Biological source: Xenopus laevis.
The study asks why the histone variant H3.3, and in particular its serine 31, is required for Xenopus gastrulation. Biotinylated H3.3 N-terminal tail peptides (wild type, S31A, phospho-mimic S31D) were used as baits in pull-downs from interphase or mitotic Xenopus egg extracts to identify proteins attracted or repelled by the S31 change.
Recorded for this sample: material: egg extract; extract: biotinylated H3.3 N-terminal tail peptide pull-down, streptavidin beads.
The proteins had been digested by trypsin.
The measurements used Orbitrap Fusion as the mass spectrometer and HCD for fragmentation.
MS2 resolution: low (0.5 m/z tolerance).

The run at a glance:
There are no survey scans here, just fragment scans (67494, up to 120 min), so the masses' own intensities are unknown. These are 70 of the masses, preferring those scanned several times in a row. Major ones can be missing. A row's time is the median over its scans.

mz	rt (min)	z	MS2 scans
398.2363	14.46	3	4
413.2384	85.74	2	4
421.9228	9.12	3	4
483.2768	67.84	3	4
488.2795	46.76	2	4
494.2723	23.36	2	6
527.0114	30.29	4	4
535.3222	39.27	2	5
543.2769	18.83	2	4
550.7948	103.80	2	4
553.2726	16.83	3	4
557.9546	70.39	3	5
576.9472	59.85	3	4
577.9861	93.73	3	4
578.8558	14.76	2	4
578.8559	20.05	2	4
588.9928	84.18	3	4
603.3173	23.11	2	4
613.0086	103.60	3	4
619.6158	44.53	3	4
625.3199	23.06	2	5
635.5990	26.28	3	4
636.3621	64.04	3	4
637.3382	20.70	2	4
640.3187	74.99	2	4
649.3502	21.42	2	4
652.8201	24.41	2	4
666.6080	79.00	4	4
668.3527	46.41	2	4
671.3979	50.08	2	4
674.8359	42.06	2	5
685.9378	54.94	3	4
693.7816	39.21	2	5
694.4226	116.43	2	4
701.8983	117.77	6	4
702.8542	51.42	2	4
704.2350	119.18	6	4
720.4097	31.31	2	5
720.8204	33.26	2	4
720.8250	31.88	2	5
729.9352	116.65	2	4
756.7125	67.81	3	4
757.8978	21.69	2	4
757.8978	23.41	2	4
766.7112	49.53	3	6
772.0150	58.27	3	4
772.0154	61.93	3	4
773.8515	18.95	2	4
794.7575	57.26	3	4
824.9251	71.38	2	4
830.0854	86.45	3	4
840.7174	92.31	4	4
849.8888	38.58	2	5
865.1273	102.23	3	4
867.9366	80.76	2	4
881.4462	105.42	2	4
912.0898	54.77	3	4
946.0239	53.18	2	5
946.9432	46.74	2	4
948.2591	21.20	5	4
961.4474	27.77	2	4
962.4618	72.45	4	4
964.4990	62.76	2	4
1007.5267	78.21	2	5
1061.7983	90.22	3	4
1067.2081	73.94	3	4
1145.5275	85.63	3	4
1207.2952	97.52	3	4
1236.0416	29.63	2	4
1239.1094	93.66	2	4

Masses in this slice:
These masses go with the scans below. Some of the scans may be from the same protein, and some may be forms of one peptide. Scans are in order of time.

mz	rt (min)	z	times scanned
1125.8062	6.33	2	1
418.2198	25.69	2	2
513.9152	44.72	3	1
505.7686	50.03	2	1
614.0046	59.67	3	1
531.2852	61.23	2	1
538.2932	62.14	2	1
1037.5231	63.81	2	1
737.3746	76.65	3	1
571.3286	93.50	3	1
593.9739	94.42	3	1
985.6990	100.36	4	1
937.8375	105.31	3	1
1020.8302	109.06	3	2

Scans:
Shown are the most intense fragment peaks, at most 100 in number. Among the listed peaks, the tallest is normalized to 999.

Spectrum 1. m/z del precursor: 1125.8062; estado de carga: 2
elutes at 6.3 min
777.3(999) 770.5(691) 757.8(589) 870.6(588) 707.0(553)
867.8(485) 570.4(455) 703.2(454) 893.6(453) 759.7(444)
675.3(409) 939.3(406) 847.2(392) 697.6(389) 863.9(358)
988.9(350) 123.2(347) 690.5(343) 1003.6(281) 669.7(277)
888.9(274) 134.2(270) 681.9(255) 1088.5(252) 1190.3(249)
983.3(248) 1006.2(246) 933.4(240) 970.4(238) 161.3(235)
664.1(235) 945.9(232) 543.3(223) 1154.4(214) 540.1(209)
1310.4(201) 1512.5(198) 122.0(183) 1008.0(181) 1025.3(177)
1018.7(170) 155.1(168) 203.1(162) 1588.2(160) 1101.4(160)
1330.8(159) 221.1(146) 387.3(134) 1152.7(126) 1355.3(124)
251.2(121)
First choice: no reliable match

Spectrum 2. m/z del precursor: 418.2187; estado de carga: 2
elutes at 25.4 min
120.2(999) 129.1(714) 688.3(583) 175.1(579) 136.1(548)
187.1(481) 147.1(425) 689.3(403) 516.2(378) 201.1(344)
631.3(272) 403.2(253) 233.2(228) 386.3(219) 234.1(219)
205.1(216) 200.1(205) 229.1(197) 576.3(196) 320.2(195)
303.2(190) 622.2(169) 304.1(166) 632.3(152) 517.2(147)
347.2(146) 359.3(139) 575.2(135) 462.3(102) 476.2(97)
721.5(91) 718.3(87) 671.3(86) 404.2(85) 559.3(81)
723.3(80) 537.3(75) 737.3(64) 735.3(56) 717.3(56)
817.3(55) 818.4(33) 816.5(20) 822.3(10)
First choice: FGDIVER
Chance of being right: 0.99
Close rivals: -
Explained peaks:
y1: 175.1
y2: 304.1
y3: 403.2
y4: 516.2
y5: 631.3
y6: 688.3
b2: 205.1
b3: 320.2
y3-NH3: 386.3
y6-NH3: 671.3
b2-H2O: 187.1
y3 M+1: 404.2
y4 M+1: 517.2

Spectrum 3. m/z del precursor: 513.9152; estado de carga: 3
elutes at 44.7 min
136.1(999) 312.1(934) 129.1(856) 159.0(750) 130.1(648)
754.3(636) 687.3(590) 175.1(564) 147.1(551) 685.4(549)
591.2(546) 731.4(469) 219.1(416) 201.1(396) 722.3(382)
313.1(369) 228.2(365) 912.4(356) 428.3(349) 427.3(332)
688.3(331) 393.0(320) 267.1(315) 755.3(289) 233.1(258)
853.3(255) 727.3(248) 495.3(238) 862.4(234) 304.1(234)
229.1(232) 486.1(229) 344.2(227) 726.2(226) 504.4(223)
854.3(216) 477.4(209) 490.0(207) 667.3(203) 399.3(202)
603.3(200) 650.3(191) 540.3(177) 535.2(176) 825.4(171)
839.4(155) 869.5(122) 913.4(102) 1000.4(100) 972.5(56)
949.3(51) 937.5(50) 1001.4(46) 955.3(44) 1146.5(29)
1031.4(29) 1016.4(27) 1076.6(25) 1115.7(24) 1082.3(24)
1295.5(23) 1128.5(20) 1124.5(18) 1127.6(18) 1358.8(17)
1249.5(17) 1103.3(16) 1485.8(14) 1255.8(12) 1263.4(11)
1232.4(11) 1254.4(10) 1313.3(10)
First choice: DRFDGYVFIDHR
Chance of being right: 0.50
Close rivals: DRFDGYVFLDHR (0.50)
The sequence fits with Ile and with Leu.
Explained peaks (best match):
y1: 175.1
y2: 312.1
y4: 540.3
y5: 687.3
y5^2: 344.2
b5: 591.2
b6: 754.3
b7: 853.3
b7^2: 427.3
b8: 1000.4
a7: 825.4
immonium Y: 136.1
y5 M+1: 688.3
b6 M+1: 755.3
b8 M+1: 1001.4

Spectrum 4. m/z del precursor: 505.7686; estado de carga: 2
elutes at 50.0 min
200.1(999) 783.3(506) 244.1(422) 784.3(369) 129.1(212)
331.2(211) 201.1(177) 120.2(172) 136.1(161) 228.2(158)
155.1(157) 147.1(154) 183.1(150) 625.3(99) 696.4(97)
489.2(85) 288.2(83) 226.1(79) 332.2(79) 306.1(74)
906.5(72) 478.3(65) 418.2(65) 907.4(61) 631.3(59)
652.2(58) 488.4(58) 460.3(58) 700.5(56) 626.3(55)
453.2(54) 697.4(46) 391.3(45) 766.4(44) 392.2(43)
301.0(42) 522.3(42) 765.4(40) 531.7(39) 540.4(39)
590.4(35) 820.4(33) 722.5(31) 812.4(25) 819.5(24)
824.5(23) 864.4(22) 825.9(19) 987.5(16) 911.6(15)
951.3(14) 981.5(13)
First choice: NISAFFSPK
Chance of being right: 0.99
Close rivals: -
Explained peaks:
y1: 147.1
y2: 244.1
y3: 331.2
y4: 478.3
y5: 625.3
y6: 696.4
y7: 783.3
b2: 228.2
b8: 864.4
y1-H2O: 129.1
y2-H2O: 226.1
y4-H2O: 460.3
y7-H2O: 765.4
y7-NH3: 766.4
a2: 200.1
immonium F: 120.2
y6 M+1: 697.4

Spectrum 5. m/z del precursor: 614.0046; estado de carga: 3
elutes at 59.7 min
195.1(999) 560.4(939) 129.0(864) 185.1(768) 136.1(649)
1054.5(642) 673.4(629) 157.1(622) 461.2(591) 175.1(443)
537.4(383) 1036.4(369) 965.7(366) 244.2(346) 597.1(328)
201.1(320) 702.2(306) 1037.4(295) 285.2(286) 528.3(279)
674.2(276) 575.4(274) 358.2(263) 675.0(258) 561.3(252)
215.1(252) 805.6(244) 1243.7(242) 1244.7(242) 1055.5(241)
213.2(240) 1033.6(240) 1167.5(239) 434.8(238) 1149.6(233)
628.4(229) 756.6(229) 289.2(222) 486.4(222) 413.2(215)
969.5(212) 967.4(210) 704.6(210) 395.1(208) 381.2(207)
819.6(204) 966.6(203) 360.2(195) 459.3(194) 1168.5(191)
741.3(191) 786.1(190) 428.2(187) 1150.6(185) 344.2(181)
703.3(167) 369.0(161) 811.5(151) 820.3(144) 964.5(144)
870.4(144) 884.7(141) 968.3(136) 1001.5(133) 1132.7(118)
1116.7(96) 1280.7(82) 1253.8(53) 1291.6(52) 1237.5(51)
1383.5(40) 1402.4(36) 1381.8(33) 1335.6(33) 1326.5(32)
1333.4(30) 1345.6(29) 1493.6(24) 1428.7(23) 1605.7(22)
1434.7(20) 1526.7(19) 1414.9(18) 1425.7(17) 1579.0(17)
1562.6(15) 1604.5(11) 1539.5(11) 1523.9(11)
First choice: ALQFHPSADSLLVTAAAK
Chance of being right: 0.99
Close rivals: -
Explained peaks:
y3: 289.2
y4: 360.2
y5: 461.2
y6: 560.4
y7: 673.4
y13: 1243.7
b2: 185.1
b9: 967.4
b10: 1054.5
b11: 1167.5
b12: 1280.7
b14^2: 741.3
y1-H2O: 129.0
y2-NH3: 201.1
y16-H2O^2: 819.6
b11-H2O: 1149.6
b11-H2O^2: 575.4
a2: 157.1
a3: 285.2
y6 M+1: 561.3
y7 M+1: 674.2
b9 M+1: 968.3
b10 M+1: 1055.5
b11-H2O M+1: 1150.6
b11 M+1: 1168.5

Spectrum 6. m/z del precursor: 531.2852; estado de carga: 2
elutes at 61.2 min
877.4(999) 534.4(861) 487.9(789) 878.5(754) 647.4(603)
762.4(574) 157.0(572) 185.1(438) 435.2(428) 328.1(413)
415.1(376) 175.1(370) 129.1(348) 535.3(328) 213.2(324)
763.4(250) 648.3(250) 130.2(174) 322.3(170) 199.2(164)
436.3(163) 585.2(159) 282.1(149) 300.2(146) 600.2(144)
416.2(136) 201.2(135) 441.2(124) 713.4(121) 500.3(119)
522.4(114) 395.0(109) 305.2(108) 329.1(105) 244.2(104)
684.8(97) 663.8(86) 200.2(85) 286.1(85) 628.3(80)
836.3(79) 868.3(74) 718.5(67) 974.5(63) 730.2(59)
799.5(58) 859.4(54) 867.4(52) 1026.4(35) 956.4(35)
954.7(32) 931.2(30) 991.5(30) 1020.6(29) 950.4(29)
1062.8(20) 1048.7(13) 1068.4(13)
First choice: SPDDIVLFR
Chance of being right: 0.99
Close rivals: -
Explained peaks:
y1: 175.1
y2: 322.3
y3: 435.2
y4: 534.4
y5: 647.4
y6: 762.4
y7: 877.4
y8: 974.5
y8^2: 487.9
b2: 185.1
b3: 300.2
b4: 415.1
y2-NH3: 305.2
y8-H2O: 956.4
b3-H2O: 282.1
a5: 500.3
a2 or y1-H2O: 157.0
prec-H2O^2: 522.4
b4 M+1: 416.2
y3 M+1: 436.3
y4 M+1: 535.3
y5 M+1: 648.3
y6 M+1: 763.4

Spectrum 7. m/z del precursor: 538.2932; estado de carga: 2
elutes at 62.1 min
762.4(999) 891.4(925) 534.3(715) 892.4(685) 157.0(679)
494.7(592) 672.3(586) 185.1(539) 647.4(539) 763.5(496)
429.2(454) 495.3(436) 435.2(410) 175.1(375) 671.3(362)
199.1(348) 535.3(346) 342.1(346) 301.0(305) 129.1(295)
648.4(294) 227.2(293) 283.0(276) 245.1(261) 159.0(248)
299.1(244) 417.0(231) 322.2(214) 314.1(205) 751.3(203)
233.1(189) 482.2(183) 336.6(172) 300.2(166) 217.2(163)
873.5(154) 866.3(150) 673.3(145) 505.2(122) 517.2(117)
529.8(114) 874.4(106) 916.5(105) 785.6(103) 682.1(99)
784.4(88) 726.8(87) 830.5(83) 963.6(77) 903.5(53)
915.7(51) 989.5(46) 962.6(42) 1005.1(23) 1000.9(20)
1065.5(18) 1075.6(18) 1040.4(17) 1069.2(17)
First choice: SPEDIVLFR
Chance of being right: 0.99
Close rivals: -
Explained peaks:
y1: 175.1
y2: 322.2
y3: 435.2
y4: 534.3
y5: 647.4
y6: 762.4
y7: 891.4
y8^2: 494.7
b2: 185.1
b3: 314.1
b4: 429.2
y4-NH3: 517.2
a2: 157.0
y7-H2O or a8: 873.5
y5 M+1: 648.4
y6 M+1: 763.5

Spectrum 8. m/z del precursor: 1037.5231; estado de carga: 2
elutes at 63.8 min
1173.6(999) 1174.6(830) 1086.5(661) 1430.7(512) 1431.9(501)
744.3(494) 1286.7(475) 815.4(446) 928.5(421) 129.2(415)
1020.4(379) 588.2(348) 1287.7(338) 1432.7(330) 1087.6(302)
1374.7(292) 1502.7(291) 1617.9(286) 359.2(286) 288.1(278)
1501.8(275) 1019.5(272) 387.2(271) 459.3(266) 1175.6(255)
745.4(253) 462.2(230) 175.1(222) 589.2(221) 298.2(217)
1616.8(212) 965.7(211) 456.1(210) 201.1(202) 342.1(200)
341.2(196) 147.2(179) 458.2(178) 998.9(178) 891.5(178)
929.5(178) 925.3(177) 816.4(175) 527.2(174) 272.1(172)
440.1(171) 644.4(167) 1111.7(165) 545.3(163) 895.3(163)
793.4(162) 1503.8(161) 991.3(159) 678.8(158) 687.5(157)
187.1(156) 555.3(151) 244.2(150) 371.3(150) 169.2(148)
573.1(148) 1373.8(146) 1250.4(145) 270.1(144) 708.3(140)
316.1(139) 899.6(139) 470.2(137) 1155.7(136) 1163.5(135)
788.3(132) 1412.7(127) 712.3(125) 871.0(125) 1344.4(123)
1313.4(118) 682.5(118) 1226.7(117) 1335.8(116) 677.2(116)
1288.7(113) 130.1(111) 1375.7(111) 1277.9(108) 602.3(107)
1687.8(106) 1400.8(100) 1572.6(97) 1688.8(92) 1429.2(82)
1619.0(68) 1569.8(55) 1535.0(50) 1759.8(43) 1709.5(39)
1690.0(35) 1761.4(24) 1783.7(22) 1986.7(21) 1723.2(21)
First choice: VSEAADAGSLSGTLAGVEGQVR
Chance of being right: 0.99
Close rivals: -
Explained peaks:
y1: 175.1
y4: 459.3
y5: 588.2
y7: 744.3
y8: 815.4
y9: 928.5
y11: 1086.5
y12: 1173.6
y13: 1286.7
y14: 1373.8
y15: 1430.7
y16: 1501.8
y17: 1616.8
y18: 1687.8
b2: 187.1
b3: 316.1
b4: 387.2
b5: 458.2
b6: 573.1
b9: 788.3
y15-H2O: 1412.7
b3-H2O: 298.2
b5-H2O: 440.1
b6-H2O: 555.3
b20-NH3: 1783.7
a3: 288.1
a4: 359.2
a6: 545.3
y14^2 or y6: 687.5
y7 M+1: 745.4
y8 M+1: 816.4
y9 M+1: 929.5
y11 M+1: 1087.6
y12 M+1: 1174.6
y13 M+1: 1287.7
y15 M+1: 1431.9
y16 M+1: 1502.7
y18 M+1: 1688.8

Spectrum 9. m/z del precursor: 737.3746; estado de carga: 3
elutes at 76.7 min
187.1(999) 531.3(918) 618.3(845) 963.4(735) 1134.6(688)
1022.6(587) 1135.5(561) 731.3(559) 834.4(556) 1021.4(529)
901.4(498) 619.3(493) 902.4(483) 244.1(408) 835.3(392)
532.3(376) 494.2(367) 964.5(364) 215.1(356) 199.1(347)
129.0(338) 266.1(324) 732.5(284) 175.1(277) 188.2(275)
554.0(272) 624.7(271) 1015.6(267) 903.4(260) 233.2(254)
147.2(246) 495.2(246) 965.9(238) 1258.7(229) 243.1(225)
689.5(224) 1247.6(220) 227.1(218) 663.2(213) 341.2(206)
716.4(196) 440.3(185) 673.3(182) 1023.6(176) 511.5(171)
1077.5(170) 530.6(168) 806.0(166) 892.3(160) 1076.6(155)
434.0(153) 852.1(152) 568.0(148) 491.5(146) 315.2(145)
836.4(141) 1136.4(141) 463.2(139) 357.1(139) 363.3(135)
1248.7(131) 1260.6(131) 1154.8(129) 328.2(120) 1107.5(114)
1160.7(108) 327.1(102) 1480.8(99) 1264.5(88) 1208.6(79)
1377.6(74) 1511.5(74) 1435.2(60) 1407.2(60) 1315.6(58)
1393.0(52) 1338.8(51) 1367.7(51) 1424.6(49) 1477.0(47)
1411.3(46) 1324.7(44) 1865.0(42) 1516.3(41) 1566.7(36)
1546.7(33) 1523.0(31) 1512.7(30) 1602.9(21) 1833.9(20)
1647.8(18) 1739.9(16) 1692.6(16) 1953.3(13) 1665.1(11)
First choice: IIGVHQEDELLECLSPATSR
Chance of being right: 0.99
Close rivals: -
Explained peaks:
y1: 175.1
y3: 363.3
y4: 434.0
y5: 531.3
y6: 618.3
y7: 731.3
y8: 834.4
y9: 963.4
y10: 1076.6
b2: 227.1
b8: 892.3
b9: 1021.4
b9^2: 511.5
b10: 1134.6
b10^2: 568.0
b11: 1247.6
b11^2: 624.7
y2-H2O: 244.1
b18-H2O^2: 965.9
a2: 199.1
y5^2 or b3-H2O: 266.1
y5 M+1: 532.3
y7 M+1: 732.5
y9 M+1: 964.5
b10 M+1: 1135.5
b11 M+1: 1248.7

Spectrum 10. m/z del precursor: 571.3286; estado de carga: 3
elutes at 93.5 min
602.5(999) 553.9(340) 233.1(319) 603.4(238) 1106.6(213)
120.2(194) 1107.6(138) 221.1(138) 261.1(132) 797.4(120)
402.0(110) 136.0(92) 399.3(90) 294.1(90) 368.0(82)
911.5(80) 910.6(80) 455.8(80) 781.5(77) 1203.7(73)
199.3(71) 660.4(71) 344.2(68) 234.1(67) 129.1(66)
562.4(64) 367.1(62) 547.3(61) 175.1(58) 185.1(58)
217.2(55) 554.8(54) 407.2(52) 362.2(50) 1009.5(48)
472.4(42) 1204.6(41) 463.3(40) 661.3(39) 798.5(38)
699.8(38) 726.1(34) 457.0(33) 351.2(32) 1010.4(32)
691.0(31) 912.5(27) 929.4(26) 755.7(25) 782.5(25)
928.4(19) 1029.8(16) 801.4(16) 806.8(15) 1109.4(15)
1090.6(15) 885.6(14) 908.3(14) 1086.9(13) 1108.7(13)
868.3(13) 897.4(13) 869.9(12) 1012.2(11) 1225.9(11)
First choice: FLTFPPVLHLQLMR
Chance of being right: 0.99
Close rivals: -
Explained peaks:
y1: 175.1
y4: 547.3
y5: 660.4
y6: 797.4
y6^2: 399.3
y7: 910.6
y7^2: 455.8
y8: 1009.5
y9: 1106.6
y9^2: 553.9
y10: 1203.7
y10^2: 602.5
b2: 261.1
b3: 362.2
b3-H2O: 344.2
a2: 233.1
b7^2 or y10^3: 402.0
immonium F: 120.2
y5 M+1: 661.3
y6 M+1: 798.5
y8 M+1: 1010.4
y9 M+1: 1107.6
y10 M+1: 1204.6

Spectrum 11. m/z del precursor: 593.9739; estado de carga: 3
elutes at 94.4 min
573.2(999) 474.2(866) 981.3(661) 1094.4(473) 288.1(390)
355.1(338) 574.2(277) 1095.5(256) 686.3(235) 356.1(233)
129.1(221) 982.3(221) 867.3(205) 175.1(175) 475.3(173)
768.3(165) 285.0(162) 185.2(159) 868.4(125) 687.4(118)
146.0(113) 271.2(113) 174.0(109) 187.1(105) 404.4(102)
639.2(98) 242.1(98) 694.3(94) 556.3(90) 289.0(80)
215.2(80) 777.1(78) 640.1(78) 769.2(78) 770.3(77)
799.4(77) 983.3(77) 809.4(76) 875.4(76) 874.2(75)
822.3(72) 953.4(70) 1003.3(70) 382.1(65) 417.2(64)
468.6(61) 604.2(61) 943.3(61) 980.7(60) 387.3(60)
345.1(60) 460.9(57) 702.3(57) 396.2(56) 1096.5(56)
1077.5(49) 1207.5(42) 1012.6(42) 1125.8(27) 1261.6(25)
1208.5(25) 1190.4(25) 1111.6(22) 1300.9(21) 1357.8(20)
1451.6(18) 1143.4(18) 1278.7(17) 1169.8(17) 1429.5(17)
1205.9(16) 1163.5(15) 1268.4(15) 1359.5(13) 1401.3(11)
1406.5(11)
First choice: (ac)-MNVDHEVNLLVGEIR
Chance of being right: 0.99
Close rivals: -
Explained peaks:
y1: 175.1
y2: 288.1
y3: 417.2
y4: 474.2
y5: 573.2
y6: 686.3
y7: 799.4
y9: 1012.6
y11: 1278.7
b1: 174.0
b5: 639.2
b6: 768.3
b7: 867.3
b8: 981.3
b9: 1094.4
b10: 1207.5
b10^2: 604.2
y2-NH3: 271.2
y5-NH3: 556.3
y11-NH3: 1261.6
b9-NH3: 1077.5
a1: 146.0
y4 M+1: 475.3
y5 M+1: 574.2
y6 M+1: 687.4
b6 M+1: 769.2
b7 M+1: 868.4
b8 M+1: 982.3
b9 M+1: 1095.5
b10 M+1: 1208.5

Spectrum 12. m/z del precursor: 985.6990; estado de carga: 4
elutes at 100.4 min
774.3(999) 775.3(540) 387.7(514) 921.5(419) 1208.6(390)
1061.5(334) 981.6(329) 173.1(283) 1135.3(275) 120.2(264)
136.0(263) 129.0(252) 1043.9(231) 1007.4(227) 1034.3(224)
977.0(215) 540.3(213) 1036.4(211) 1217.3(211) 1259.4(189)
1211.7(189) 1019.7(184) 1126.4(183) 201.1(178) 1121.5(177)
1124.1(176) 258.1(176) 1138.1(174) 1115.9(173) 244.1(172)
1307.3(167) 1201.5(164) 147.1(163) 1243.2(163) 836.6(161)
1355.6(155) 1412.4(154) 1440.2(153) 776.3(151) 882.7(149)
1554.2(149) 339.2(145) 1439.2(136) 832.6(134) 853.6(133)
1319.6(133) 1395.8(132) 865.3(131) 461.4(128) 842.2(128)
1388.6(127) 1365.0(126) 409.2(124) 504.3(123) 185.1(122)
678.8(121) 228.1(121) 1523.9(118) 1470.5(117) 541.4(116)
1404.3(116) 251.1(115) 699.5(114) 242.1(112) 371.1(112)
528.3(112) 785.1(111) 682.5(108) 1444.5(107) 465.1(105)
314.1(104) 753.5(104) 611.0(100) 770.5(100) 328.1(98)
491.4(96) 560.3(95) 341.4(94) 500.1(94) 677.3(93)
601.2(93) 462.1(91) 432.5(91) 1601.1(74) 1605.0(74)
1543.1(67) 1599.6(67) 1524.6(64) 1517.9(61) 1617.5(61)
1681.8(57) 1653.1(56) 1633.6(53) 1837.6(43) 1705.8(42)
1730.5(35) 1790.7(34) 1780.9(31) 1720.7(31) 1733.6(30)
First choice: EQLEEHLQPLPDHDYFEFFSNDSSLFPHMFSR at M+1
Chance of being right: 0.98
Close rivals: -
Explained peaks:
y3: 409.2
y4: 540.3
y5: 677.3
y5^2: 339.2
y6: 774.3
y6^2: 387.7
y7: 921.5
y7^2: 461.4
y8: 1034.3
y9: 1121.5
y10: 1208.6
y14^2: 836.6
y18^3: 753.5
y28^2: 1720.7
b2: 258.1
b3: 371.1
b4: 500.1
b8: 1007.4
b8^2: 504.3
b14: 1681.8
y2-H2O: 244.1
immonium F: 120.2
immonium Y: 136.0
y6 M+1: 775.3

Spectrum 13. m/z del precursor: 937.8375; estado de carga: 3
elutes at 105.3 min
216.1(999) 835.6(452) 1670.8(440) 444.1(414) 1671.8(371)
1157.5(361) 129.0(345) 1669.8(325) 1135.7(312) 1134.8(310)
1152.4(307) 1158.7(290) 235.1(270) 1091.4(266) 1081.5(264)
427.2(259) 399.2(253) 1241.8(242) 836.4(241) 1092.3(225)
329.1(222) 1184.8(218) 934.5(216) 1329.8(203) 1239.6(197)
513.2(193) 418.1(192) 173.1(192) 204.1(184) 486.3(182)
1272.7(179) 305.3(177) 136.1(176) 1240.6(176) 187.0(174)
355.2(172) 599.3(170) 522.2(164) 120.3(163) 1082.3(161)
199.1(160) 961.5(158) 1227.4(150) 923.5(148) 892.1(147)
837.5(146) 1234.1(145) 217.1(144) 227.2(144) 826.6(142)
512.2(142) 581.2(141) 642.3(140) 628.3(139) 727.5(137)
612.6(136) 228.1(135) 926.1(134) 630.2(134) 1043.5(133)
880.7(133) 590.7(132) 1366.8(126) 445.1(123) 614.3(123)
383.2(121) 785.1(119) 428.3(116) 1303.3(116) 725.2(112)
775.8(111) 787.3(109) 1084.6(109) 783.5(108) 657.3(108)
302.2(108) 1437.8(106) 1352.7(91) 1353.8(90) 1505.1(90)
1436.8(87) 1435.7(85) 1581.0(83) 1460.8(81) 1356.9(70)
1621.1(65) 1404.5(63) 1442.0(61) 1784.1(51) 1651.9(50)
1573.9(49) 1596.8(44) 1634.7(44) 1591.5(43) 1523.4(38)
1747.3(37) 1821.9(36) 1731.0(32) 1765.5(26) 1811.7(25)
First choice: TNLDVSPSTLIPHYDPDTSLLLLTGK at M+1
Chance of being right: 0.99
Close rivals: -
Explained peaks:
y2: 204.1
y4: 418.1
y11: 1157.5
y12: 1272.7
y13: 1435.7
y14^2: 787.3
y15: 1669.8
y15^2: 835.6
y16^2: 892.1
y20^2: 1091.4
y21^2: 1134.8
y23^2: 1241.8
b2: 216.1
b3: 329.1
b4: 444.1
b6: 630.2
y1-H2O: 129.0
y2-NH3: 187.0
y10-NH3: 1043.5
y15-H2O: 1651.9
b2-NH3: 199.1
b4-NH3: 427.2
immonium Y: 136.1
b4 M+1: 445.1
y13 M+1: 1436.8

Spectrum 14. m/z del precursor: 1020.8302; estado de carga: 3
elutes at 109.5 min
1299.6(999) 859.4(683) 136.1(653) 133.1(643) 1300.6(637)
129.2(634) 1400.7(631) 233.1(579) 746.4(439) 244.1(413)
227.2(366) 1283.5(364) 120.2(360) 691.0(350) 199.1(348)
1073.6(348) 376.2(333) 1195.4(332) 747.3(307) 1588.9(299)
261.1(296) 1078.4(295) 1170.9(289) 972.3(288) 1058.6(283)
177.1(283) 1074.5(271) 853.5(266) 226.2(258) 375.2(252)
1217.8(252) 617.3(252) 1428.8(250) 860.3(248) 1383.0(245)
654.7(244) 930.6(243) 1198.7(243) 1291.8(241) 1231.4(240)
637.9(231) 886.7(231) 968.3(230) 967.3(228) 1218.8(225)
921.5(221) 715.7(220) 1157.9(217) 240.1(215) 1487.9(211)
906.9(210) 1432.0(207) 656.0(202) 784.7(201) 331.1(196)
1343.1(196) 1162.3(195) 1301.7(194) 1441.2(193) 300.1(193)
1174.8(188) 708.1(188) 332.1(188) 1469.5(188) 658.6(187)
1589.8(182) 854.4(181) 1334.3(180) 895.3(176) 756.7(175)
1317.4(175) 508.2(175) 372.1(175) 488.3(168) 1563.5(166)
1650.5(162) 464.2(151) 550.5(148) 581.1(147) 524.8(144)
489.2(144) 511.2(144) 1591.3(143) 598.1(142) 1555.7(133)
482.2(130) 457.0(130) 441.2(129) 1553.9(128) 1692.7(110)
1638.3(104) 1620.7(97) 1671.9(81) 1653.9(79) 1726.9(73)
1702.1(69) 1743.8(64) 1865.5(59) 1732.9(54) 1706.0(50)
First choice: FLDSYTMDEEKLTSTPETLLEEIEAR
Chance of being right: 0.99
Close rivals: -
Explained peaks:
y3: 375.2
y4: 488.3
y5: 617.3
y6: 746.4
y7: 859.4
y9: 1073.6
y12: 1400.7
y13: 1487.9
y14: 1588.9
y23^2: 1343.1
b2: 261.1
b3: 376.2
b10: 1231.4
y23-H2O^2: 1334.3
b13-H2O: 1555.7
b15-H2O: 1743.8
a2: 233.1
y11 or y22^2: 1299.6
immonium F: 120.2
immonium Y: 136.1
y7 M+1: 860.3
y14 M+1: 1589.8

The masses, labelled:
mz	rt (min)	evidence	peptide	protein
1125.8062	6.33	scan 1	not assigned	-
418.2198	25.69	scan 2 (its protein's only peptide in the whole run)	FGDIVER	polr3a.L (rests on one peptide)
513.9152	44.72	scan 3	DRFDGYVFIDHR (I or L uncertain)	upf3b.S
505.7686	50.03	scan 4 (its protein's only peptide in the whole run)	NISAFFSPK	rnaseh2b (rests on one peptide)
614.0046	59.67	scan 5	ALQFHPSADSLLVTAAAK	Coronin (A0A1L8EYB5)
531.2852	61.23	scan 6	SPDDIVLFR	a variant or close relative of upf3b.S
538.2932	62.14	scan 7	SPEDIVLFR	upf3b.S
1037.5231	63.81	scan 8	VSEAADAGSLSGTLAGVEGQVR	Coronin (A0A1L8EYB5)
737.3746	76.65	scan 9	IIGVHQEDELLECLSPATSR	usp7.S
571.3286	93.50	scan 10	FLTFPPVLHLQLMR	usp7.S
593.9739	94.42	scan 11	(ac)-MNVDHEVNLLVGEIR	abracl
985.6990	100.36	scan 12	EQLEEHLQPLPDHDYFEFFSNDSSLFPHMFSR at M+1	upf3b.S
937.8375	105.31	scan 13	TNLDVSPSTLIPHYDPDTSLLLLTGK at M+1	Coronin (A0A1L8EYB5)
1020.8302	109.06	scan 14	FLDSYTMDEEKLTSTPETLLEEIEAR	upf3b.S

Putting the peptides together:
- Scans 3, 6, 7, 12 and 14: 5 peptides of UPF3 domain-containing protein (upf3b.S, A0A974C3N8) or of its close relatives.
- Scans 5, 8 and 13: 3 peptides of Coronin (LOC108701637, A0A1L8EYB5). These scans cover residues 107-146 and 707-732 of its 907 residues.
- Scans 9 and 10: 2 peptides of Ubiquitin carboxyl-terminal hydrolase 7 (usp7.S, A0A8J0TX76). These scans cover residues 396-409 and 972-991 of its 1125 residues.